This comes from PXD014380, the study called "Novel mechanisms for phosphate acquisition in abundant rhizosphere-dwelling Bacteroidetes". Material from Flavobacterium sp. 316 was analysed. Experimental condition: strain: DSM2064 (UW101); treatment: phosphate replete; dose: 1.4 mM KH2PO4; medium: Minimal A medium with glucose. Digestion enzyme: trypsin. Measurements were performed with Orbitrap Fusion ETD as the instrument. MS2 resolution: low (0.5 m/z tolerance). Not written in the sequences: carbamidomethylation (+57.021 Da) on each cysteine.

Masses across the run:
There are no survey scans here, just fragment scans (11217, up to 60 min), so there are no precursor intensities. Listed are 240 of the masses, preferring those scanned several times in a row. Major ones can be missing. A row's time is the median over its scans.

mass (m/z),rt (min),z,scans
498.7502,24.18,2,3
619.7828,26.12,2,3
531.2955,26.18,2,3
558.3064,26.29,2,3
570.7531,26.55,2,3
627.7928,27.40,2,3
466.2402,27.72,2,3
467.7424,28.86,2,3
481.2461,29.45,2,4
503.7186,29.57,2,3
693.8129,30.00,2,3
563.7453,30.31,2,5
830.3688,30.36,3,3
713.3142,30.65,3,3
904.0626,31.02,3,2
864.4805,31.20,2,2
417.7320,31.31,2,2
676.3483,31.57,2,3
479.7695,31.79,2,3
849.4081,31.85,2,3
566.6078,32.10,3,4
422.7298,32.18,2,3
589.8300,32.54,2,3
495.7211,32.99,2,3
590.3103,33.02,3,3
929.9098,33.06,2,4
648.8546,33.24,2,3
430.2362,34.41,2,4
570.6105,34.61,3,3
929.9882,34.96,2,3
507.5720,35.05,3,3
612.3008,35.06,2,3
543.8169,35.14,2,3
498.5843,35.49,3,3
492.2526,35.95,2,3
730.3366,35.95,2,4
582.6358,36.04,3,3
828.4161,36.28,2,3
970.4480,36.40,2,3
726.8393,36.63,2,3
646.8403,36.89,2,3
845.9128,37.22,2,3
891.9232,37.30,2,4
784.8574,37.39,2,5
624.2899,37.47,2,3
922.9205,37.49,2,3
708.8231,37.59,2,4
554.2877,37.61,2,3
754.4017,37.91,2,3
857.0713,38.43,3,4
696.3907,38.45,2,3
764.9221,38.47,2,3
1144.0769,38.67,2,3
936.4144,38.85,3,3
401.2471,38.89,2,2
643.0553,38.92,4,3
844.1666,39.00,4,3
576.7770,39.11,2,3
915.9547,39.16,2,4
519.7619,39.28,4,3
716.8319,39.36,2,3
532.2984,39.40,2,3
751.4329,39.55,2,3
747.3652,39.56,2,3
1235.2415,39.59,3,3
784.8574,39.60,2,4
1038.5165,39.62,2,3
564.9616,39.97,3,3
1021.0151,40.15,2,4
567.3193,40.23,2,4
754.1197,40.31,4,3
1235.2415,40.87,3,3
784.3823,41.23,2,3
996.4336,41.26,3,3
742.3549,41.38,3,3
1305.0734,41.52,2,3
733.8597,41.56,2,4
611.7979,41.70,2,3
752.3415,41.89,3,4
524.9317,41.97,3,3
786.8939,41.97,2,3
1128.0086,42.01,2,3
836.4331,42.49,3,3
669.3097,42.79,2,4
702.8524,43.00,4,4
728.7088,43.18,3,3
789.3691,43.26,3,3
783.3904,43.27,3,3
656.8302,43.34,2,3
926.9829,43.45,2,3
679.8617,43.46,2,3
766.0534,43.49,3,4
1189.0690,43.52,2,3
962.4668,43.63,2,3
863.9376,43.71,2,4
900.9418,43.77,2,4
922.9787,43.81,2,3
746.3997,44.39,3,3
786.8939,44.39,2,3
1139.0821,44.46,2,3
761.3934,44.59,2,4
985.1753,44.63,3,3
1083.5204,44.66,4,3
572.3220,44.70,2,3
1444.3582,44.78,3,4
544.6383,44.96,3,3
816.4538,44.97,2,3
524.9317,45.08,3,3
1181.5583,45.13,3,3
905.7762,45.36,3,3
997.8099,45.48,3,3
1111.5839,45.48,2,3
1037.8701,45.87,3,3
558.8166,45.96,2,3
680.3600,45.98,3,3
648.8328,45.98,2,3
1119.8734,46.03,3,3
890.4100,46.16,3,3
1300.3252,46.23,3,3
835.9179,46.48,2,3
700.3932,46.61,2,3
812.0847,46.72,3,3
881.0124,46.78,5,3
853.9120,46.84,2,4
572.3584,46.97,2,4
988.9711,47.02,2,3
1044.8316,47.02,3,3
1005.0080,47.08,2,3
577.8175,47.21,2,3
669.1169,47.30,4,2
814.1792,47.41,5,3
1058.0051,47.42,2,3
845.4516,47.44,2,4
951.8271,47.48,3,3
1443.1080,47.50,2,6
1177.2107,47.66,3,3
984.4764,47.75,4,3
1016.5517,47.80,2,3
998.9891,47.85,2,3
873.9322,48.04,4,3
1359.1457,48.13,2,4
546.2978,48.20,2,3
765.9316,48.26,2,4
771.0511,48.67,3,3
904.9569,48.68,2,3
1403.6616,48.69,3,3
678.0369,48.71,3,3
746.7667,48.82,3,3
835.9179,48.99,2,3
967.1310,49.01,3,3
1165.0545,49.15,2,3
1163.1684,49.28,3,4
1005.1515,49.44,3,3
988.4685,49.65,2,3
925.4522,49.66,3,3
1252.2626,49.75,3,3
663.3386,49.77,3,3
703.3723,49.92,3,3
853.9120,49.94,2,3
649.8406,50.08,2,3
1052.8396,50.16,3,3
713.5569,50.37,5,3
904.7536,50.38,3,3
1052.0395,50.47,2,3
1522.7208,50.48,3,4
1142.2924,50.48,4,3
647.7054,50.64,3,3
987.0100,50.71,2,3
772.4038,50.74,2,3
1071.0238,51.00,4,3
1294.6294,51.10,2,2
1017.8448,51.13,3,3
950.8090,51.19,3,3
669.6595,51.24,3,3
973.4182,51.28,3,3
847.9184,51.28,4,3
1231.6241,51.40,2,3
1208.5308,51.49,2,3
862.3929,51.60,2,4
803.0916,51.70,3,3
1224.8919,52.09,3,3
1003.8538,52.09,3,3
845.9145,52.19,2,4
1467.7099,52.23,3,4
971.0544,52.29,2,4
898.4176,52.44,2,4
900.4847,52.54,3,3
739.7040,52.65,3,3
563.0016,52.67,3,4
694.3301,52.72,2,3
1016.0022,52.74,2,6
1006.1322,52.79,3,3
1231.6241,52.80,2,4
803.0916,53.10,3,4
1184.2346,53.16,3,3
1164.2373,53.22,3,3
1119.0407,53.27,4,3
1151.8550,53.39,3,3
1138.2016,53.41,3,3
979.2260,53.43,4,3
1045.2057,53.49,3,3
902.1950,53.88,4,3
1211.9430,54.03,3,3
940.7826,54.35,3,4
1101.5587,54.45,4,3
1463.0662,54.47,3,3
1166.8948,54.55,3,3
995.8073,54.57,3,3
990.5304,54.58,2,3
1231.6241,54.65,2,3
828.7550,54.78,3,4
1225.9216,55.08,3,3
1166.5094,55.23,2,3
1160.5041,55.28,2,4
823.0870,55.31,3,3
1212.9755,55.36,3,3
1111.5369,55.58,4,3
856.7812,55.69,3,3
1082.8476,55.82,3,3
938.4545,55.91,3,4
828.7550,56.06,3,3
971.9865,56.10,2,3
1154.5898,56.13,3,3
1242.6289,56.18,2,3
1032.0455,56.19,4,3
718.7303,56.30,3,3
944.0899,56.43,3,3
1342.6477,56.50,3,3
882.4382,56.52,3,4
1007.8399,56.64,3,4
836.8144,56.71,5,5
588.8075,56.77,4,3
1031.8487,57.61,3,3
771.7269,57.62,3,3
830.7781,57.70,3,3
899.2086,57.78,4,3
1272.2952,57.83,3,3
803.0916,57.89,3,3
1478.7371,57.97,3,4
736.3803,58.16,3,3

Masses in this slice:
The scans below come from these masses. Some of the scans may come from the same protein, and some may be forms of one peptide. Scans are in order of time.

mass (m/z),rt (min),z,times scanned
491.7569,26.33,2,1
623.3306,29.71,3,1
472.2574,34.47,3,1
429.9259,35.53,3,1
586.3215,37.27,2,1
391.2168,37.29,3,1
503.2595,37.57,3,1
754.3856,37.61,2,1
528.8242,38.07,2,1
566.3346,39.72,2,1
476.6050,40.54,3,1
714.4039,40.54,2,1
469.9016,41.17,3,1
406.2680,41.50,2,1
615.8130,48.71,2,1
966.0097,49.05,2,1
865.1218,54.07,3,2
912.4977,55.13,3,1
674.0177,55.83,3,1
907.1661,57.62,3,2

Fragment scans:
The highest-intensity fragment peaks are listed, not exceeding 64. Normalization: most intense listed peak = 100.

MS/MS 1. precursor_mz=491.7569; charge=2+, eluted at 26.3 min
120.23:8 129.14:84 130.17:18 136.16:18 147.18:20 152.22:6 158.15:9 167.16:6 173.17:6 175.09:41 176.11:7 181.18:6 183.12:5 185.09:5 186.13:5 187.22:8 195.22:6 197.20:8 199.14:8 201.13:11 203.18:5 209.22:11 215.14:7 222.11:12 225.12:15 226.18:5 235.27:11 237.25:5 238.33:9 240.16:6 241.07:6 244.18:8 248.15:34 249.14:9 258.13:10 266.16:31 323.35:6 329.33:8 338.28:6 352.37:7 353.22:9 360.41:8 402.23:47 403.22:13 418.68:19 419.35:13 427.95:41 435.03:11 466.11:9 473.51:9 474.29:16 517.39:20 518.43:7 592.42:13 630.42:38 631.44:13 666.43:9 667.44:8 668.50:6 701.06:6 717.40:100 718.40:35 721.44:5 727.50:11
Sequence: GAHSIDQVR [0.99]
Source protein: N-acetylglucosamine-6-phosphate deacetylase (nagA, A0AAC9D143, Flavobacterium anhuiense)
Peak labels:
129.14,b2
158.15,y1-NH3
175.09,y1
248.15,b3-H2O
266.16,b3
353.22,b4
402.23,y3
403.22,y3 isotope
427.95,y7 2+
517.39,y4
518.43,y4 isotope
630.42,y5
631.44,y5 isotope
717.40,y6
718.40,y6 isotope

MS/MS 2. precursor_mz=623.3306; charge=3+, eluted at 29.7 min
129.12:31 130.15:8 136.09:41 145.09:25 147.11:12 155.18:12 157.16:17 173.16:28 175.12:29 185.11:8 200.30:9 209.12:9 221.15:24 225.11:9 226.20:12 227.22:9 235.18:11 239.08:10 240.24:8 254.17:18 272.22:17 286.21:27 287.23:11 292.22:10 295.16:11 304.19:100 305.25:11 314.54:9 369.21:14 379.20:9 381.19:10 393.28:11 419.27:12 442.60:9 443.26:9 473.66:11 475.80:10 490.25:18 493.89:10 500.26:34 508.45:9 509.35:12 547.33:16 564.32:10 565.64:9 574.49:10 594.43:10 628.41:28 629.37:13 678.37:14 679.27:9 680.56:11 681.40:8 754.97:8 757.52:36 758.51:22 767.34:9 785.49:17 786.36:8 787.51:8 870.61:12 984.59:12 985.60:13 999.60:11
Sequence: KGDHAIYVNIEKNNPR [0.99]
Source protein: Por secretion system C-terminal sorting domain-containing protein (NU08_4542, A0A444VSI7, Flavobacterium anhuiense)
Peak labels:
136.09,Imm-Y
157.16,y1-H2O
175.12,y1
254.17,y2-H2O
272.22,y2
369.21,y3-NH3
393.28,b7 2+
500.26,y4
509.35,b5
547.33,b10-H2O 2+
594.43,a6
628.41,y5
629.37,y5 isotope
680.56,y11 2+
757.52,y6
758.51,y6 isotope
785.49,b7
786.36,b7 isotope
870.61,y7 or y15 2+
984.59,y8

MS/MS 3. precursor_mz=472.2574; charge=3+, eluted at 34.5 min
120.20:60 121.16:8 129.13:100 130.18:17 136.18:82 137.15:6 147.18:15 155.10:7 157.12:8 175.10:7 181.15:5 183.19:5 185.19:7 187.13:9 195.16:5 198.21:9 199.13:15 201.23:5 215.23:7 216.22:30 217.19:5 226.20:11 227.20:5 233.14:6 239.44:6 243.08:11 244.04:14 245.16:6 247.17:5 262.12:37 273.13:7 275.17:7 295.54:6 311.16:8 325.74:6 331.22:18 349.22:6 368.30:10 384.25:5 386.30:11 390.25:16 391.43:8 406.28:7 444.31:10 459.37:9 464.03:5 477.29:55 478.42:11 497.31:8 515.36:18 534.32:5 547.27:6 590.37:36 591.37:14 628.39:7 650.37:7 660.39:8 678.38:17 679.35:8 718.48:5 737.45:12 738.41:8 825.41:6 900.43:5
Sequence: GSKIEYFLSKDK [0.99]
Source protein: Por secretion system C-terminal sorting domain-containing protein (NU08_4542, A0A444VSI7, Flavobacterium anhuiense)
Peak labels:
120.20,Imm-F
129.13,y1-H2O
136.18,Imm-Y
147.18,y1
262.12,y2
273.13,b3
368.30,b4-H2O
386.30,b4
390.25,y3
459.37,y4-H2O
477.29,y4
478.42,y4 isotope
497.31,b5-H2O
515.36,b5 or y8 2+
590.37,y5
591.37,y5 isotope
660.39,b6-H2O
678.38,b6
737.45,y6
825.41,b7
900.43,y7

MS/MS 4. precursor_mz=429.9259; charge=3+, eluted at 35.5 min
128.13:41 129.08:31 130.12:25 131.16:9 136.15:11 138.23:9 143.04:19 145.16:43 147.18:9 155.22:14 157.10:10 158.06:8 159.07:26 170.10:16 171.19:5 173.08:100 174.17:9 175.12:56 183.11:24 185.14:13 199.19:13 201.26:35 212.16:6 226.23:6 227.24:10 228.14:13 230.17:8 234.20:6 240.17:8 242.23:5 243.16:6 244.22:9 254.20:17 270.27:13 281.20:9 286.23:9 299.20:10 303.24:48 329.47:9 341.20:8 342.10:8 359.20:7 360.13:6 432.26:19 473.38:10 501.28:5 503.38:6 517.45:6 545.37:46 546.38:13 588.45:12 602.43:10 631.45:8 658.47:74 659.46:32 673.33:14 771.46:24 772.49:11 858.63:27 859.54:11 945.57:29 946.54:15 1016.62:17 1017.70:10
Sequence: VTAASSILLEKR [0.99]
Source protein: Por secretion system C-terminal sorting domain-containing protein (NU08_4542, A0A444VSI7, Flavobacterium anhuiense)
Peak labels:
157.10,y1-H2O
173.08,a2
175.12,y1
183.11,b2-H2O
201.26,b2
244.22,a3
254.20,b3-H2O
286.23,y2-NH3
303.24,y2
432.26,y3
473.38,y8 2+
517.45,b6
545.37,y4
546.38,y4 isotope
658.47,y5
659.46,y5 isotope
771.46,y6
772.49,y6 isotope
858.63,y7
859.54,y7 isotope
945.57,y8
946.54,y8 isotope
1016.62,y9
1017.70,y9 isotope

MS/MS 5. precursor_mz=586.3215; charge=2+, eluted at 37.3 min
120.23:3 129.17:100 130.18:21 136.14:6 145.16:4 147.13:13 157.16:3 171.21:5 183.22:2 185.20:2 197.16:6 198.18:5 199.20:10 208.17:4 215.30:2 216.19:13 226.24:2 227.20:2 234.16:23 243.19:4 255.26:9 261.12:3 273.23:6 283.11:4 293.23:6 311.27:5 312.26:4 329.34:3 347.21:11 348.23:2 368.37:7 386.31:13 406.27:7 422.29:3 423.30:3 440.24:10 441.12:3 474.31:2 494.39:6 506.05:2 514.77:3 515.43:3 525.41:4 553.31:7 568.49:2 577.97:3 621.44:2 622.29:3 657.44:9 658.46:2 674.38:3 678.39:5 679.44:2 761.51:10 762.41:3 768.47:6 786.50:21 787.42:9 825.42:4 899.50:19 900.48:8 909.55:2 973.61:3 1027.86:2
Compared with scan 3, this peptide measures about 243.12 Da lighter. The peaks in common include that scan's b3, b4, b6, b7 and y1. Shifted by that mass: that scan's y4 to 234.16 (y2 here), y5 to 347.21 (y3 here), y6 to 494.39 (y4 here), y7 to 657.44 (y5 here).
Sequence: GSKIEYFLSK [0.99]
Source protein: Por secretion system C-terminal sorting domain-containing protein (NU08_4542, A0A444VSI7, Flavobacterium anhuiense)
Peak labels:
120.23,Imm-F
129.17,y1-H2O
136.14,Imm-Y
145.16,b2
147.13,y1
216.19,y2-H2O
234.16,y2
255.26,b3-H2O
273.23,b3
347.21,y3
368.37,b4-H2O
386.31,b4
494.39,y4
515.43,b5
657.44,y5
658.46,y5 isotope
678.39,b6
679.44,b6 isotope
768.47,y6-H2O
786.50,y6
787.42,y6 isotope
825.42,b7
899.50,y7
900.48,y7 isotope

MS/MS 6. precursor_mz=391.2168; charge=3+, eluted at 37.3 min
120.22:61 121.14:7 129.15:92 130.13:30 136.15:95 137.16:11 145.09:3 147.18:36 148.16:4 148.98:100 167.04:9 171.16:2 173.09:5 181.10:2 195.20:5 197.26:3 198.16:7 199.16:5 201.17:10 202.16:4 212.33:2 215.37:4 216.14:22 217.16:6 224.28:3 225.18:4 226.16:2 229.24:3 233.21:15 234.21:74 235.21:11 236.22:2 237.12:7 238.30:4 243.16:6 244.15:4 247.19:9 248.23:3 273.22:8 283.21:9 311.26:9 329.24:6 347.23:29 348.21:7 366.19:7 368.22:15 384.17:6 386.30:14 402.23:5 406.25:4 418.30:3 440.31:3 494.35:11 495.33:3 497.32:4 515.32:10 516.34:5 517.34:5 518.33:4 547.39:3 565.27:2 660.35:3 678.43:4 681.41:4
Same neutral mass as scan 5, at another charge and at about the same time. The peaks in common include that scan's b3, b4, b5, b6, y1, y2, y3 and y4.
Sequence: GSKIEYFLSK [0.99]
Source protein: Por secretion system C-terminal sorting domain-containing protein (NU08_4542, A0A444VSI7, Flavobacterium anhuiense)
Peak labels:
120.22,Imm-F
129.15,y1-H2O
136.15,Imm-Y
145.09,b2
147.18,y1
216.14,y2-H2O
234.21,y2
273.22,b3
347.23,y3
368.22,b4-H2O
386.30,b4
494.35,y4
495.33,y4 isotope
515.32,b5
516.34,b5 isotope
678.43,b6

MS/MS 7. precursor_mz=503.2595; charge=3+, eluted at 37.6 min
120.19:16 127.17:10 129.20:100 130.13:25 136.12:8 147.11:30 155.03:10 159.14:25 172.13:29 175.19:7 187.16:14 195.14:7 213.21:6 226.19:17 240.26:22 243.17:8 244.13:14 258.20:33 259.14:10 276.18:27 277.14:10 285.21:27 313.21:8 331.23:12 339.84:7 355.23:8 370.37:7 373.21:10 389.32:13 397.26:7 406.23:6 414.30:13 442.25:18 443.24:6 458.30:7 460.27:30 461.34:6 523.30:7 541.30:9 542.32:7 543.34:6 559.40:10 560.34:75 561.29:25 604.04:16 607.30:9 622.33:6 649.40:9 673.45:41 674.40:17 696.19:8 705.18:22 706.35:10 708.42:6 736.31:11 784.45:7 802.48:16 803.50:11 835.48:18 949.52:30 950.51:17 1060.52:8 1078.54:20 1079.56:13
Sequence: VSDKEFEIGNIEK [0.99]
Source protein: Por secretion system C-terminal sorting domain-containing protein (NU08_4542, A0A444VSI7, Flavobacterium anhuiense)
Peak labels:
120.19,Imm-F
129.20,y1-H2O
147.11,y1
159.14,a2
187.16,b2
195.14,y3 2+
258.20,y2-H2O
276.18,y2
389.32,y3
541.30,b5-H2O
559.40,b5
560.34,y5
561.29,y5 isotope
604.04,y10 2+
673.45,y6
674.40,y6 isotope
705.18,y12 2+
784.45,y7-H2O
802.48,y7
835.48,b7
949.52,y8
950.51,y8 isotope
1060.52,y9-H2O
1078.54,y9
1079.56,y9 isotope

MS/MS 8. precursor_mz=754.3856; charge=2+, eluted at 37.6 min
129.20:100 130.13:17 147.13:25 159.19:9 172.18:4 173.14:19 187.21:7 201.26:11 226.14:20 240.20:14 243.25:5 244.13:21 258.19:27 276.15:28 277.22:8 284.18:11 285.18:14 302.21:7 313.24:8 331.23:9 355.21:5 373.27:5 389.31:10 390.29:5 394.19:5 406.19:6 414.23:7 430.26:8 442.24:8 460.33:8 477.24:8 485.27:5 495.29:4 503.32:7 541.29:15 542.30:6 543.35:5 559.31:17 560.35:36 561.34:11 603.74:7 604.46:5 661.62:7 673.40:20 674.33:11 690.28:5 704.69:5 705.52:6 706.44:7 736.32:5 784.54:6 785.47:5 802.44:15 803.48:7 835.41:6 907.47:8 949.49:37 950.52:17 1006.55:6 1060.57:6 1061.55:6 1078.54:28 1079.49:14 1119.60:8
The same neutral mass as scan 7, in a different charge state and at about the same time. The peaks in common include scan 7's y1, y2, y3, y5, y6, y7, y8 and y9.
Sequence: VSDKEFEIGNIEK [0.99]
Source protein: Por secretion system C-terminal sorting domain-containing protein (NU08_4542, A0A444VSI7, Flavobacterium anhuiense)
Peak labels:
129.20,y1-H2O
147.13,y1
159.19,a2
187.21,b2
258.19,y2-H2O
276.15,y2
284.18,b3-H2O
302.21,b3
389.31,y3
430.26,b4
485.27,y4-H2O
503.32,y4
541.29,b5-H2O
559.31,b5
560.35,y5
561.34,y5 isotope
673.40,y6
674.33,y6 isotope
706.44,b6
784.54,y7-H2O
802.44,y7
803.48,y7 isotope
835.41,b7
949.49,y8
950.52,y8 isotope
1060.57,y9-H2O
1078.54,y9
1079.49,y9 isotope
1119.60,b10

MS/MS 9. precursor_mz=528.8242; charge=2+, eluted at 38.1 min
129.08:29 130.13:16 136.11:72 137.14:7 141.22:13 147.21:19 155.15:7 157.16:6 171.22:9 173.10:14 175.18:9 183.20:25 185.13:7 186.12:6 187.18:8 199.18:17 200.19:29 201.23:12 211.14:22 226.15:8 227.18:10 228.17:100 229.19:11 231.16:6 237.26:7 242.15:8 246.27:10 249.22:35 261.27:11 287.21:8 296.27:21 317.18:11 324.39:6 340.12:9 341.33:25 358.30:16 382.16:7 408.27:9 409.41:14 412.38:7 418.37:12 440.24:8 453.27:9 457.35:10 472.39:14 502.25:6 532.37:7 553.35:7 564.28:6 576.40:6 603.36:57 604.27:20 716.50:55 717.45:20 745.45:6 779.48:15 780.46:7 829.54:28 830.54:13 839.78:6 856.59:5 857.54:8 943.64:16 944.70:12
Sequence: INIIANTAVK [0.99]
Source protein: Por secretion system C-terminal sorting domain-containing protein (NU08_4542, A0A444VSI7, Flavobacterium anhuiense)
Peak labels:
129.08,y1-H2O
147.21,y1
200.19,a2
211.14,b2-NH3
228.17,b2
246.27,y2
317.18,y3
324.39,b3-NH3
341.33,b3
418.37,y4
472.39,y9 2+
532.37,y5
603.36,y6
604.27,y6 isotope
716.50,y7
717.45,y7 isotope
829.54,y8
830.54,y8 isotope
943.64,y9
944.70,y9 isotope

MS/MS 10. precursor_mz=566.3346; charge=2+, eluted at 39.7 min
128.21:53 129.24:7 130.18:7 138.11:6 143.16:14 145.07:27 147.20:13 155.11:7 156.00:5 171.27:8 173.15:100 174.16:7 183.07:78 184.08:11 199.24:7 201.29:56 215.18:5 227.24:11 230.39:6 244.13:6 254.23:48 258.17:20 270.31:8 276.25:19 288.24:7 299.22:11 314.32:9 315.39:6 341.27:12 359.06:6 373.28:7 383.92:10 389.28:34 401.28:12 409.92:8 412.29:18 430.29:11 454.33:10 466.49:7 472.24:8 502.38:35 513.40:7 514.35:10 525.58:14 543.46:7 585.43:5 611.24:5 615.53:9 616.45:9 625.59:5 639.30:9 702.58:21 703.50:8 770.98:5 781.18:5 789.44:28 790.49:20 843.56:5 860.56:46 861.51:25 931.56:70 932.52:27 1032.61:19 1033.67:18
Compared with scan 4, this peptide measures about 156.10 Da lighter. The peaks in common include that scan's b2. Shifted by that mass: that scan's y2 to 147.20 (y1 here), y3 to 276.25 (y2 here), y4 to 389.28 (y3 here), y5 to 502.38 (y4 here), y6 to 615.53 (y5 here).
Sequence: VTAASSILLEK [0.99]
Source protein: Por secretion system C-terminal sorting domain-containing protein (NU08_4542, A0A444VSI7, Flavobacterium anhuiense)
Peak labels:
130.18,y1-NH3
147.20,y1
173.15,a2
183.07,b2-H2O
201.29,b2
244.13,a3
254.23,b3-H2O
258.17,y2-H2O
276.25,y2
389.28,y3
412.29,b5-H2O
430.29,b5
466.49,y9 2+
502.38,y4
615.53,y5
702.58,y6
703.50,y6 isotope
789.44,y7
843.56,y8-NH3
860.56,y8
861.51,y8 isotope
931.56,y9
932.52,y9 isotope
1032.61,y10

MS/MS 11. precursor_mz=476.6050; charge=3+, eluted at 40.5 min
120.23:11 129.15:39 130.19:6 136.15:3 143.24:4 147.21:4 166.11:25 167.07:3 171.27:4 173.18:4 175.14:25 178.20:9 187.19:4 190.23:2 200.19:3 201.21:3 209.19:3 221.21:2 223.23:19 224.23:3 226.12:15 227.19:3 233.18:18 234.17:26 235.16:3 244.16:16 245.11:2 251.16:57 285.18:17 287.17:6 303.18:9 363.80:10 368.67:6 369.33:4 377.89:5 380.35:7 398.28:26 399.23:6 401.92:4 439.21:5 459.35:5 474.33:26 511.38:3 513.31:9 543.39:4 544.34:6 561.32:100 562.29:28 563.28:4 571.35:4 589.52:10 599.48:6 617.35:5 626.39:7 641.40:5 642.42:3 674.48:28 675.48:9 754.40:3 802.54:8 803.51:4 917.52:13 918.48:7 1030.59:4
Sequence: LHFLDKISGLER [0.99]
Source protein: Por secretion system C-terminal sorting domain-containing protein (NU08_4542, A0A444VSI7, Flavobacterium anhuiense)
Peak labels:
120.23,Imm-F
175.14,y1
209.19,y3 2+
223.23,a2
233.18,b2-H2O
234.17,b2-NH3
251.16,b2
287.17,y2-NH3
377.89,b6 2+
380.35,b3-H2O
398.28,b3
401.92,y7 2+
459.35,y8 2+
474.33,y4
511.38,b4
543.39,y5-H2O
544.34,y5-NH3
561.32,y5
562.29,y5 isotope
589.52,y10 2+
626.39,b5
674.48,y6
675.48,y6 isotope
754.40,b6
802.54,y7
803.51,y7 isotope
917.52,y8
918.48,y8 isotope
1030.59,y9

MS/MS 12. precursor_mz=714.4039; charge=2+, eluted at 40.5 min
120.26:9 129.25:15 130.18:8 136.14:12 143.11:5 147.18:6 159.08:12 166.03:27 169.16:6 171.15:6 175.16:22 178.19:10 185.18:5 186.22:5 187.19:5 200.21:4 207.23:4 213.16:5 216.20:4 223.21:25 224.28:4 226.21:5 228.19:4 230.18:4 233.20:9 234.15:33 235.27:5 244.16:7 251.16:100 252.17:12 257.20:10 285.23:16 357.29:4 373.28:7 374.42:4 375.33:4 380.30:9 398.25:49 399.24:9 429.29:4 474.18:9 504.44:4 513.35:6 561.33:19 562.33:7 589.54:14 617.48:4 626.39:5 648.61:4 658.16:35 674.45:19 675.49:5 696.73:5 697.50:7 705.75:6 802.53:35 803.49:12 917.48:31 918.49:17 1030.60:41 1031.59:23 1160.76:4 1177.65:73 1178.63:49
The same neutral mass as scan 11, in a different charge state and at about the same time. Shared peaks include scan 11's y1, y4, y5, y6, y7, y8, y9 and y10 2+.
Sequence: LHFLDKISGLER [0.99]
Source protein: Por secretion system C-terminal sorting domain-containing protein (NU08_4542, A0A444VSI7, Flavobacterium anhuiense)
Peak labels:
120.26,Imm-F
175.16,y1
223.21,a2
233.20,b2-H2O
251.16,b2
380.30,b3-H2O
398.25,b3
474.18,y4
561.33,y5
562.33,y5 isotope
589.54,y10 2+
626.39,b5
658.16,y11 2+
674.45,y6
675.49,y6 isotope
802.53,y7
803.49,y7 isotope
917.48,y8
918.49,y8 isotope
1030.60,y9
1031.59,y9 isotope
1177.65,y10
1178.63,y10 isotope

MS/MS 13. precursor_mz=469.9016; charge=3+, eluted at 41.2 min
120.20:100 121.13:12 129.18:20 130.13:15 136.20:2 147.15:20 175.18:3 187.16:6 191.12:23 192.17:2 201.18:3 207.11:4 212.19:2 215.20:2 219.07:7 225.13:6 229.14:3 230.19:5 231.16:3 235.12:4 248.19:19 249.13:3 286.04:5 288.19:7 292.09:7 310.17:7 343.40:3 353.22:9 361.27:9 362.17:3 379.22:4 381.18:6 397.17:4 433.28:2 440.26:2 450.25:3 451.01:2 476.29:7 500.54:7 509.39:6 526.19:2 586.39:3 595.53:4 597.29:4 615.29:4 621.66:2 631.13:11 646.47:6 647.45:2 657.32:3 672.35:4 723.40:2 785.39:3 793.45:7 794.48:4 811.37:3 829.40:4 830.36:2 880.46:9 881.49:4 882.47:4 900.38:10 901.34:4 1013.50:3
Sequence: FAGDHTFGVDLTK [0.99]
Source protein: Por secretion system C-terminal sorting domain-containing protein (NU08_4542, A0A444VSI7, Flavobacterium anhuiense)
Peak labels:
120.20,Imm-F
129.18,y1-H2O
147.15,y1
191.12,a2
219.07,b2
230.19,y2-H2O
248.19,y2
361.27,y3
362.17,y3 isotope
476.29,y4
509.39,y9 2+
631.13,y12 2+ or b12 2+
880.46,y8
881.49,y8 isotope

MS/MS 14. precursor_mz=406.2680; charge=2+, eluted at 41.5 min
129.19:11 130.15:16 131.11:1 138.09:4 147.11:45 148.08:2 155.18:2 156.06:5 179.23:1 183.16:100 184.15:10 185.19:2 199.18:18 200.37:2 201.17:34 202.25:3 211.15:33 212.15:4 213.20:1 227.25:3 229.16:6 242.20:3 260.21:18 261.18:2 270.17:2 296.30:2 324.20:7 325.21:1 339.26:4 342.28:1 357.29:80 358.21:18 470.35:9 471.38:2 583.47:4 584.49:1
Sequence: EVLIPIK [0.99]
Source protein: Por secretion system C-terminal sorting domain-containing protein (NU08_4542, A0A444VSI7, Flavobacterium anhuiense)
Peak labels:
129.19,y1-H2O
130.15,y1-NH3
147.11,y1
201.17,a2
211.15,b2-H2O
229.16,b2
242.20,y2-H2O
260.21,y2
324.20,b3-H2O
339.26,y3-H2O
357.29,y3
358.21,y3 isotope
470.35,y4
471.38,y4 isotope
583.47,y5
584.49,y5 isotope

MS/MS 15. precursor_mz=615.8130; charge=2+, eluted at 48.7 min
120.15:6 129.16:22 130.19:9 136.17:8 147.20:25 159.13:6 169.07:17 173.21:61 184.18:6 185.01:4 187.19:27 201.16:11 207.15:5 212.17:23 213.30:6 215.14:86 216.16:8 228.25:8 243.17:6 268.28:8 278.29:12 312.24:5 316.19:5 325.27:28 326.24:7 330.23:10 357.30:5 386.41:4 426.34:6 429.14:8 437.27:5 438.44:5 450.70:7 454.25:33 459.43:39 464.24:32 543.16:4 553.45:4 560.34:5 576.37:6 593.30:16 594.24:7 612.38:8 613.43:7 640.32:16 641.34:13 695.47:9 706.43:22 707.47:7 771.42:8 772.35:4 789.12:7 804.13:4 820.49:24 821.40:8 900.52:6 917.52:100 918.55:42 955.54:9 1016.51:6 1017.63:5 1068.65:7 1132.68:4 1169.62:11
Sequence: VDVPNLEWMK [0.99]
Source protein: Por secretion system C-terminal sorting domain-containing protein (NU08_4542, A0A444VSI7, Flavobacterium anhuiense)
Peak labels:
129.16,y1-H2O
147.20,y1
159.13,Imm-W
187.19,a2
215.14,b2
278.29,y2
459.43,y7 2+
464.24,y3
576.37,y4-NH3
593.30,y4
594.24,y4 isotope
706.43,y5
707.47,y5 isotope
820.49,y6
821.40,y6 isotope
900.52,y7-NH3
917.52,y7
918.55,y7 isotope
1016.51,y8
1017.63,y8 isotope

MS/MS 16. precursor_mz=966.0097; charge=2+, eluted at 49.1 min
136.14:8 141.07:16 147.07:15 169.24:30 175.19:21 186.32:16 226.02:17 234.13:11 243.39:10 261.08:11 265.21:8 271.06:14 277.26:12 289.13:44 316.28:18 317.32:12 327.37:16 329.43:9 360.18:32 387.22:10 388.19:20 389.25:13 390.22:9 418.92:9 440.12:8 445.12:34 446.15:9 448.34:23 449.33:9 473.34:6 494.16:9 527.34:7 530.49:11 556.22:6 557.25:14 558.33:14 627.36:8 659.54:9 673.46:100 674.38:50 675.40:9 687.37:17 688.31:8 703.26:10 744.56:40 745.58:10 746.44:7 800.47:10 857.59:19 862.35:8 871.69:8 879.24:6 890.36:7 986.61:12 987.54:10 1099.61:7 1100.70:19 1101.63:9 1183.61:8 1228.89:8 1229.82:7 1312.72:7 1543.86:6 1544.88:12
Sequence: SSNVPAFELEIAPQTISK [0.99]
Source protein: Por secretion system C-terminal sorting domain-containing protein (NU08_4542, A0A444VSI7, Flavobacterium anhuiense)
Peak labels:
147.07,a2 or y1
175.19,b2
234.13,y2
261.08,a3
289.13,b3
360.18,a4
388.19,b4
448.34,y4
449.33,y4 isotope
556.22,b6
673.46,y6
674.38,y6 isotope
703.26,b7
744.56,y7
745.58,y7 isotope
857.59,y8
879.24,y16 2+
986.61,y9
1099.61,y10
1543.86,y14

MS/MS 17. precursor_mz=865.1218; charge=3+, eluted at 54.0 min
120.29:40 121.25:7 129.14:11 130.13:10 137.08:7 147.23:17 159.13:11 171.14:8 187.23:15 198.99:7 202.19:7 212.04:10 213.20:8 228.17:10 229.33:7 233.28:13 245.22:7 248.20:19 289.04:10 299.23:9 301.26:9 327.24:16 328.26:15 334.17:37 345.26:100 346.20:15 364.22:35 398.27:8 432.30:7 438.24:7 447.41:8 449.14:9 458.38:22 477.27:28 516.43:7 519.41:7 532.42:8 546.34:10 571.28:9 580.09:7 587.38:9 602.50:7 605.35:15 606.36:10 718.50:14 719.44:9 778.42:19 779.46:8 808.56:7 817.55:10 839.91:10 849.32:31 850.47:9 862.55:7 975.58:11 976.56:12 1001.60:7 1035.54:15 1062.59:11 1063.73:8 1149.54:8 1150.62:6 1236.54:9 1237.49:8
Sequence: DAFLSGTGLVGPNSSQSGTVIFIPTK [0.99]
Source protein: Por secretion system C-terminal sorting domain-containing protein (NU08_4542, A0A444VSI7, Flavobacterium anhuiense)
Peak labels:
120.29,Imm-F
129.14,y1-H2O
147.23,y1
159.13,a2
187.23,b2
248.20,y2
327.24,y3-H2O
334.17,b3
345.26,y3
458.38,y4
516.43,b5-H2O
587.38,y5-H2O
605.35,y5
718.50,y6
817.55,y7
862.55,b9
975.58,y9
1062.59,y10
1063.73,y10 isotope

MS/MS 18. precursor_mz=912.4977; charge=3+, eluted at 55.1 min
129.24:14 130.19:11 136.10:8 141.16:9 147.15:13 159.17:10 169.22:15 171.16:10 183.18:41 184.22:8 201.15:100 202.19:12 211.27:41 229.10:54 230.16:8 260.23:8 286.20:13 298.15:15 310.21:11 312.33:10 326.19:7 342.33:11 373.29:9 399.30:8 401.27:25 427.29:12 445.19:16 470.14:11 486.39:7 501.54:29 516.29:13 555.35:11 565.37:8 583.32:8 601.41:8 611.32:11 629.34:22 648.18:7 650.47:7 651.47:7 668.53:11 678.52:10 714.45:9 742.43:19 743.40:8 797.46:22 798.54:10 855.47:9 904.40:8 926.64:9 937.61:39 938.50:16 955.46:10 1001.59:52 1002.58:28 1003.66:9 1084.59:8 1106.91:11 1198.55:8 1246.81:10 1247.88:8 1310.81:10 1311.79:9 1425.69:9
Sequence: DILGDDPLTDKIEPIVPAEM(ox)ALLIK [0.90]
Source protein: Por secretion system C-terminal sorting domain-containing protein (NU08_4542, A0A444VSI7, Flavobacterium anhuiense)
Peak labels:
147.15,y1
201.15,a2
211.27,b2-H2O
229.10,b2
260.23,y2
342.33,b3
373.29,y3
399.30,b4
486.39,y4
501.54,y9 2+
601.41,a6
611.32,b6-H2O
629.34,b6
904.40,y8
1001.59,y9
1002.58,y9 isotope
1310.81,y12 or y24 2+
1425.69,b13

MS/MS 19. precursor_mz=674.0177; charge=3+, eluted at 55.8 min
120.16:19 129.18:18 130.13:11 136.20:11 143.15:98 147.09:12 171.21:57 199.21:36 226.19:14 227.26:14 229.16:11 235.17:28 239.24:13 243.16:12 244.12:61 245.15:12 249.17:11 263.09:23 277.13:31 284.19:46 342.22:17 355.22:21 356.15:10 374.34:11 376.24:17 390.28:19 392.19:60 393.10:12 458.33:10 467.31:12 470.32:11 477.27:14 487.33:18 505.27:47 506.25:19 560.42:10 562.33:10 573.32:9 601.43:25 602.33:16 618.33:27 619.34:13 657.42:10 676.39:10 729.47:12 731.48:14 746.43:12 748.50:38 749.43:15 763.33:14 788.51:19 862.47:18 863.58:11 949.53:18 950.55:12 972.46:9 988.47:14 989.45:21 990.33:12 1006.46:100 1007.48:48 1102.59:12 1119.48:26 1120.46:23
Sequence: GLLIDFEIIGSNFNNEPK [0.99]
Source protein: Por secretion system C-terminal sorting domain-containing protein (NU08_4542, A0A444VSI7, Flavobacterium anhuiense)
Peak labels:
120.16,Imm-F
129.18,y1-H2O
143.15,a2
147.09,y1
171.21,b2
199.21,b4 2+
226.19,y2-H2O
227.26,y2-NH3
244.12,y2
284.19,b3
355.22,y3-H2O
470.32,y4-NH3
487.33,y4
560.42,y10 2+
601.43,y5
731.48,y6-NH3
748.50,y6
749.43,y6 isotope
788.51,b7
862.47,y7
863.58,y7 isotope
949.53,y8
950.55,y8 isotope
1006.46,y9
1007.48,y9 isotope
1119.48,y10
1120.46,y10 isotope

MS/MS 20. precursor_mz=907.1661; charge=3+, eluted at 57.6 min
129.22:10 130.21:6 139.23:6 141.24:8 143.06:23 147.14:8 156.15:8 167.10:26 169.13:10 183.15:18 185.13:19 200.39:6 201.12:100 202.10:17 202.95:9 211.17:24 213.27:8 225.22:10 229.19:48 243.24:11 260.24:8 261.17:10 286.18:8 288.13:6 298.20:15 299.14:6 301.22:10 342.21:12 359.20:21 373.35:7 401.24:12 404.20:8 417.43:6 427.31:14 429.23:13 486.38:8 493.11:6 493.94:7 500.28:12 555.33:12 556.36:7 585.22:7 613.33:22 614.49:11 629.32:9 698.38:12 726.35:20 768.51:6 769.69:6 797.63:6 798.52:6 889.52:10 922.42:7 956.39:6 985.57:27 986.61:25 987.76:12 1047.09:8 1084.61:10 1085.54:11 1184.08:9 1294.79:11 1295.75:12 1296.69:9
Compared with scan 18, the neutral mass is about 15.99 Da lighter. Recurring here: scan 18's b2, b3, b6, y1, y2, y3 and y4. Shifted by that mass: that scan's y9 to 985.57.
Sequence: DILGDDPLTDKIEPIVPAEMALLIK [0.99]
Source protein: Por secretion system C-terminal sorting domain-containing protein (NU08_4542, A0A444VSI7, Flavobacterium anhuiense)
Peak labels:
147.14,y1
201.12,a2
211.17,b2-H2O
229.19,b2
260.24,y2
342.21,b3
373.35,y3
486.38,y4
629.32,b6
698.38,a7
726.35,b7
922.42,b9-H2O
985.57,y9
1084.61,y10
1294.79,y12

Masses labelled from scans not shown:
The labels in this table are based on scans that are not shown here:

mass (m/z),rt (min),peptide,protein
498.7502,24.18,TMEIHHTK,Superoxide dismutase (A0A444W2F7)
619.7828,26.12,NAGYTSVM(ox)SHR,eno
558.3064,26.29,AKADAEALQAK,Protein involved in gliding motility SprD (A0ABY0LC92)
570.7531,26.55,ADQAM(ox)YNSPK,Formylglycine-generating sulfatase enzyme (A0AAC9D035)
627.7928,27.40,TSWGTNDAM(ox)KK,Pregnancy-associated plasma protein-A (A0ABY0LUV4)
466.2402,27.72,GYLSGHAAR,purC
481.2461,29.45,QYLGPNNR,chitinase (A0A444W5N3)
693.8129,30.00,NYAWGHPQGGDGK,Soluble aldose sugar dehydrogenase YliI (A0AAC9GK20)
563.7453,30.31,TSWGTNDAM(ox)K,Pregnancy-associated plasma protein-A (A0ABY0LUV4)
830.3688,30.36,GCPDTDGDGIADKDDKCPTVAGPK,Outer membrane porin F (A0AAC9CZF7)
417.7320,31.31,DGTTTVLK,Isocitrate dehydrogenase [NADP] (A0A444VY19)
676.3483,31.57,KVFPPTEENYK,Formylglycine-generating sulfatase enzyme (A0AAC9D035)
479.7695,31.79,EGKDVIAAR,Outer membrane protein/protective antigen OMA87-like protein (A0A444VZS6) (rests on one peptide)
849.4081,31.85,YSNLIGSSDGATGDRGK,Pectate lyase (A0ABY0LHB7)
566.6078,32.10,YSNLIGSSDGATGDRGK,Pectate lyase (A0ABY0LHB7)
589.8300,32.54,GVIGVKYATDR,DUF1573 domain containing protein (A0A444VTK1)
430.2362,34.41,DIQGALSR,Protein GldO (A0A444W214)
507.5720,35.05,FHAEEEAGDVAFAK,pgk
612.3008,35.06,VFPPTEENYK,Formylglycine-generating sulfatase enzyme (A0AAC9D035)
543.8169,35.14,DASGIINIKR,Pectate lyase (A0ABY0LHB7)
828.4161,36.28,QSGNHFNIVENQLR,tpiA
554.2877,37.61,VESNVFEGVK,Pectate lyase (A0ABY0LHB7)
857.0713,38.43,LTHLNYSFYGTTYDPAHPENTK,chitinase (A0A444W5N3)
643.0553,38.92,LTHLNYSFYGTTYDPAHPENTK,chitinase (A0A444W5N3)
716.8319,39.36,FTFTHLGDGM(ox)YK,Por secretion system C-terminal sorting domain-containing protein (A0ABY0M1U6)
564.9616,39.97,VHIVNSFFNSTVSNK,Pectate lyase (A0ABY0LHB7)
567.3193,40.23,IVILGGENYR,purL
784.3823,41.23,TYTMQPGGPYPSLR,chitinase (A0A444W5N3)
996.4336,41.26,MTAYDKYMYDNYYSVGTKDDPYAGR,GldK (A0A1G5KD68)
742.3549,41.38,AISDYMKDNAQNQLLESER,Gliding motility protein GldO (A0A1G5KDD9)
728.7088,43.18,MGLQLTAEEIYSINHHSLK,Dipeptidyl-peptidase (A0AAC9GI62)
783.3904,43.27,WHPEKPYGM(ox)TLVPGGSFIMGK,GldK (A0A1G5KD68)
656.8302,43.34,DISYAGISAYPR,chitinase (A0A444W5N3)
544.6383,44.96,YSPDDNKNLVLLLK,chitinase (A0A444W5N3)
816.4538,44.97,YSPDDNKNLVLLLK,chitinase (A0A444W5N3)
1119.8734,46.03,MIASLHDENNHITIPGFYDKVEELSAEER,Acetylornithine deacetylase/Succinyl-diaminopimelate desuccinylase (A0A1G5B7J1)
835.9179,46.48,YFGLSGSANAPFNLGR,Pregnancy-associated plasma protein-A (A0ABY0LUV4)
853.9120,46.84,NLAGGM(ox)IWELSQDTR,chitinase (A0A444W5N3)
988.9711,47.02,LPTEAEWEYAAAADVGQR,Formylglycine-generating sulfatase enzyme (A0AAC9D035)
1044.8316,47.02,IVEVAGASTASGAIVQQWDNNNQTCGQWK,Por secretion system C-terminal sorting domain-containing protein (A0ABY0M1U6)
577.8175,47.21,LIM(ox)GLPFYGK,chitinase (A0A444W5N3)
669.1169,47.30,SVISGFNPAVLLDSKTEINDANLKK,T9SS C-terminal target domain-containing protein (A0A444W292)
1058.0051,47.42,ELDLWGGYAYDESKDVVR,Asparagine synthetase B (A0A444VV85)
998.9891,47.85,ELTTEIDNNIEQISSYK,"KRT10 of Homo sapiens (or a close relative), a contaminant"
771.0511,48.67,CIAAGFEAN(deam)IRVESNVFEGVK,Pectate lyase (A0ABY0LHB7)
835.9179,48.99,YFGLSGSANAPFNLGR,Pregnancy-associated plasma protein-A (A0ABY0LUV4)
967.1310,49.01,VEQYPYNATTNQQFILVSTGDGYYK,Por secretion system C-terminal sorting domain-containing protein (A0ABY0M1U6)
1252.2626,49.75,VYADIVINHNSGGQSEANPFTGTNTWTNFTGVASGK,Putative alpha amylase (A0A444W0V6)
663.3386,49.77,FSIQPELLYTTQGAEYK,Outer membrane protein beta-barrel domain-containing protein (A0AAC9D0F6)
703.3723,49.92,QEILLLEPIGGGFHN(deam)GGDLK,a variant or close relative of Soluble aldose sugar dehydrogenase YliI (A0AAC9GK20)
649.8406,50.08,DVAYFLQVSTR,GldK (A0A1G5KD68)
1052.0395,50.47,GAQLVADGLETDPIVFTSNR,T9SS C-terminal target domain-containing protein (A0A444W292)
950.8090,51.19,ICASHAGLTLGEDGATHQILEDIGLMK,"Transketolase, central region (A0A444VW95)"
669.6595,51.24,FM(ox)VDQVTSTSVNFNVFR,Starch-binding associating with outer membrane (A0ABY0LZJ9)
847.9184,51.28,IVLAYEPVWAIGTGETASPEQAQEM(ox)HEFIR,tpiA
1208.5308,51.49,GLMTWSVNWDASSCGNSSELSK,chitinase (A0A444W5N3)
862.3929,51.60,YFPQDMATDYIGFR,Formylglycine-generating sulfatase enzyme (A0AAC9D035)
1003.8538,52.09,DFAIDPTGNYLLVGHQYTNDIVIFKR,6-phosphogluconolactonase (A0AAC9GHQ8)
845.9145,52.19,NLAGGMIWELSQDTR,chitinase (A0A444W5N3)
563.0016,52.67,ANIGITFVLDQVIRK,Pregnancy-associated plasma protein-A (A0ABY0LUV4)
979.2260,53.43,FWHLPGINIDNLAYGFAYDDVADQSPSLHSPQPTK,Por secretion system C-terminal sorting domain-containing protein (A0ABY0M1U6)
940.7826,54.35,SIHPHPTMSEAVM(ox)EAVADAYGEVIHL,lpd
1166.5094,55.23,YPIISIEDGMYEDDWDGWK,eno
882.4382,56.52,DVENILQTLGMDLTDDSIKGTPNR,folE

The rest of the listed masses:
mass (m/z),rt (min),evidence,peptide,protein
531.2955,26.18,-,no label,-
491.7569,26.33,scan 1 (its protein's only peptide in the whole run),GAHSIDQVR,nagA (rests on one peptide)
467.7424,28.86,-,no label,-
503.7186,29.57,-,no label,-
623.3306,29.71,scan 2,KGDHAIYVNIEKNNPR,Por secretion system C-terminal sorting domain-containing protein (A0A444VSI7)
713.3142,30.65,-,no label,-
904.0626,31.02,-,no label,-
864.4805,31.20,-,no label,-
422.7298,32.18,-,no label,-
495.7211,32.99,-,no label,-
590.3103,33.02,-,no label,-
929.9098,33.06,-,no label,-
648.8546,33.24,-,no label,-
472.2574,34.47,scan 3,GSKIEYFLSKDK,Por secretion system C-terminal sorting domain-containing protein (A0A444VSI7)
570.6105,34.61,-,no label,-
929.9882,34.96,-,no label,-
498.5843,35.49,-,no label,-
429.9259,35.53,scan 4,VTAASSILLEKR,Por secretion system C-terminal sorting domain-containing protein (A0A444VSI7)
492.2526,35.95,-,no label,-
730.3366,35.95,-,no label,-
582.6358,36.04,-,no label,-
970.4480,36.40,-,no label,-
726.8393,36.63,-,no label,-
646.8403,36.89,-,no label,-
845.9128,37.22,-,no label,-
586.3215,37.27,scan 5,GSKIEYFLSK,Por secretion system C-terminal sorting domain-containing protein (A0A444VSI7)
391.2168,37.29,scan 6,GSKIEYFLSK,Por secretion system C-terminal sorting domain-containing protein (A0A444VSI7)
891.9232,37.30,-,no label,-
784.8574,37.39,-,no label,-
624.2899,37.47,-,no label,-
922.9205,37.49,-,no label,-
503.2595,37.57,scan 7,VSDKEFEIGNIEK,Por secretion system C-terminal sorting domain-containing protein (A0A444VSI7)
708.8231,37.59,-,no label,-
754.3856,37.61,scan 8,VSDKEFEIGNIEK,Por secretion system C-terminal sorting domain-containing protein (A0A444VSI7)
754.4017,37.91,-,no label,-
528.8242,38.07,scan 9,INIIANTAVK,Por secretion system C-terminal sorting domain-containing protein (A0A444VSI7)
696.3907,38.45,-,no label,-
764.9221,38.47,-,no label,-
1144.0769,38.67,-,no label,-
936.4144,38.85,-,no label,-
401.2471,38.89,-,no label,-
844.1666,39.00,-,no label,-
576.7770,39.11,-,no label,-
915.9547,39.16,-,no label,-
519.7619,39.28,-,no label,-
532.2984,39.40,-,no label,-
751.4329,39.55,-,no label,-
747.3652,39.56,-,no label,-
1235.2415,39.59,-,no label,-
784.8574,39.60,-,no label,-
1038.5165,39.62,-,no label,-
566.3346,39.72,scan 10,VTAASSILLEK,Por secretion system C-terminal sorting domain-containing protein (A0A444VSI7)
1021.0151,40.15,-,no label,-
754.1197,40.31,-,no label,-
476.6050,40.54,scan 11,LHFLDKISGLER,Por secretion system C-terminal sorting domain-containing protein (A0A444VSI7)
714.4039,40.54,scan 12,LHFLDKISGLER,Por secretion system C-terminal sorting domain-containing protein (A0A444VSI7)
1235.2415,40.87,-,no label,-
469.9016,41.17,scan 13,FAGDHTFGVDLTK,Por secretion system C-terminal sorting domain-containing protein (A0A444VSI7)
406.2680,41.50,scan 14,EVLIPIK,Por secretion system C-terminal sorting domain-containing protein (A0A444VSI7)
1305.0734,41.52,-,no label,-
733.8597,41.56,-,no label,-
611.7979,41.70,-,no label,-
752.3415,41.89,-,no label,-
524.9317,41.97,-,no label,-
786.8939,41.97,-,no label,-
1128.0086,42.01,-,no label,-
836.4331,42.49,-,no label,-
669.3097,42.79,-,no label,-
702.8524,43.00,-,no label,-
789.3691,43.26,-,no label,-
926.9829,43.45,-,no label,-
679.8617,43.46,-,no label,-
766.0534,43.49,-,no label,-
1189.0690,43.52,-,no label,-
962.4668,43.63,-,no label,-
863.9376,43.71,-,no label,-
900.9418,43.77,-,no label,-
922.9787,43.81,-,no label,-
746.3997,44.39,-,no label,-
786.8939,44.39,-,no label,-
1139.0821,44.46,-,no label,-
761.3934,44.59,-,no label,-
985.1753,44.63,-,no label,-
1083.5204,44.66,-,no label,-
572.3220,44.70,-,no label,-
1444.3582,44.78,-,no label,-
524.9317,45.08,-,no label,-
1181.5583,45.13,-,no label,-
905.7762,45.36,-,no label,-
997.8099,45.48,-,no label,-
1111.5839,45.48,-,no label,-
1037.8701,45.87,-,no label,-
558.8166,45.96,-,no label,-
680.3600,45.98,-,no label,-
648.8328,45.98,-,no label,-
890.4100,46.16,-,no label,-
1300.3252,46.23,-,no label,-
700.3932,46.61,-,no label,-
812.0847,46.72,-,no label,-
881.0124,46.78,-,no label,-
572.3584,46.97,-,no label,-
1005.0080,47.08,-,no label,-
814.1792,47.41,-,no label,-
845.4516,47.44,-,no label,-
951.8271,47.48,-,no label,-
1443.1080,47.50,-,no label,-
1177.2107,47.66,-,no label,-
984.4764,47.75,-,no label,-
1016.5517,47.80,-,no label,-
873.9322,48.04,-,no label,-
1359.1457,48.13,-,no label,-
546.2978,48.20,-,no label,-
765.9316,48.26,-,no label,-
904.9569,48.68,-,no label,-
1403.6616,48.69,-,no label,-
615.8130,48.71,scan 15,VDVPNLEWMK,Por secretion system C-terminal sorting domain-containing protein (A0A444VSI7)
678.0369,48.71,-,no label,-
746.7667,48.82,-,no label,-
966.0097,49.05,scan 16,SSNVPAFELEIAPQTISK,Por secretion system C-terminal sorting domain-containing protein (A0A444VSI7)
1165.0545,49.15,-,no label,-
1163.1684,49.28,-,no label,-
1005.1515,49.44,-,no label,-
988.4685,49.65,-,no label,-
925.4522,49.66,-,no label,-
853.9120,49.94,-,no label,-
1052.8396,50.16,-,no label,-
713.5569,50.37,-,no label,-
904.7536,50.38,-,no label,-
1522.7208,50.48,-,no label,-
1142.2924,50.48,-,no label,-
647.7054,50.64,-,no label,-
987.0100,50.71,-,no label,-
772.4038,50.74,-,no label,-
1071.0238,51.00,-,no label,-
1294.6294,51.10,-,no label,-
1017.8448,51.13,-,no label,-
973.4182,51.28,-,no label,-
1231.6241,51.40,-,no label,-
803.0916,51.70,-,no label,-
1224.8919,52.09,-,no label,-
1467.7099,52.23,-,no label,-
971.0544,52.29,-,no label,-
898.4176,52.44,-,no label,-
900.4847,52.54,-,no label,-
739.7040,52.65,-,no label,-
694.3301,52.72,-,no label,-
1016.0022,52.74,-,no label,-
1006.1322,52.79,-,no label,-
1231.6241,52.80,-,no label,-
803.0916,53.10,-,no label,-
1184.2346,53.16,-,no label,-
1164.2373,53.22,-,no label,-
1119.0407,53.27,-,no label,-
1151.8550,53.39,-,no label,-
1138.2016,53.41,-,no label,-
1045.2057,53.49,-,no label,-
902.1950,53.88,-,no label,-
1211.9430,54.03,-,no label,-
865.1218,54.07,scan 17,DAFLSGTGLVGPNSSQSGTVIFIPTK,Por secretion system C-terminal sorting domain-containing protein (A0A444VSI7)
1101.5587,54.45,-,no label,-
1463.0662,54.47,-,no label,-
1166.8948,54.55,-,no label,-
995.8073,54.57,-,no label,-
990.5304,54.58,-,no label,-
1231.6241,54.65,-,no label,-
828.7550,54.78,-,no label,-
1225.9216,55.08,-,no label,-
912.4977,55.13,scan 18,DILGDDPLTDKIEPIVPAEM(ox)ALLIK,Por secretion system C-terminal sorting domain-containing protein (A0A444VSI7)
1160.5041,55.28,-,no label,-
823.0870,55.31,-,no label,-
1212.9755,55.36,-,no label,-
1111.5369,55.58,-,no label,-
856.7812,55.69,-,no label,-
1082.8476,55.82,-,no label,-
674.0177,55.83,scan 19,GLLIDFEIIGSNFNNEPK,Por secretion system C-terminal sorting domain-containing protein (A0A444VSI7)
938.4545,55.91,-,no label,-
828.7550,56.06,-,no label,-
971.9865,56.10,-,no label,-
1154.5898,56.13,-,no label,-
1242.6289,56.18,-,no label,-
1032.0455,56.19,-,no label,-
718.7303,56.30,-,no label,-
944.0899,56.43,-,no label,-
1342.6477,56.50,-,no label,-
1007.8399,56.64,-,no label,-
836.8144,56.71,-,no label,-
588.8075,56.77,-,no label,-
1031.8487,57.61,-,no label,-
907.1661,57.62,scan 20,DILGDDPLTDKIEPIVPAEMALLIK,Por secretion system C-terminal sorting domain-containing protein (A0A444VSI7)
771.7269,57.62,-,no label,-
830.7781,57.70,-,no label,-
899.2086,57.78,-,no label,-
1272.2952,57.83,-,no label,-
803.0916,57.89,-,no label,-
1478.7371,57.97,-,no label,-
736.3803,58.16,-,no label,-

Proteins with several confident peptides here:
- Scans 2, 3, 4, 5, 6, 7, 8, 9, 10, 11, 12, 13, 14, 15, 16, 17, 18, 19 and 20: 15 peptides of Por secretion system C-terminal sorting domain-containing protein (NU08_4542, A0A444VSI7, Flavobacterium anhuiense). These scans cover residues 76-91, 255-264, 275-286, 483-500, 740-751, 1061-1070, 1711-1736, 1789-1813, 1838-1855, 2039-2050, 2442-2448 and 2539-2564 of its 2759 residues.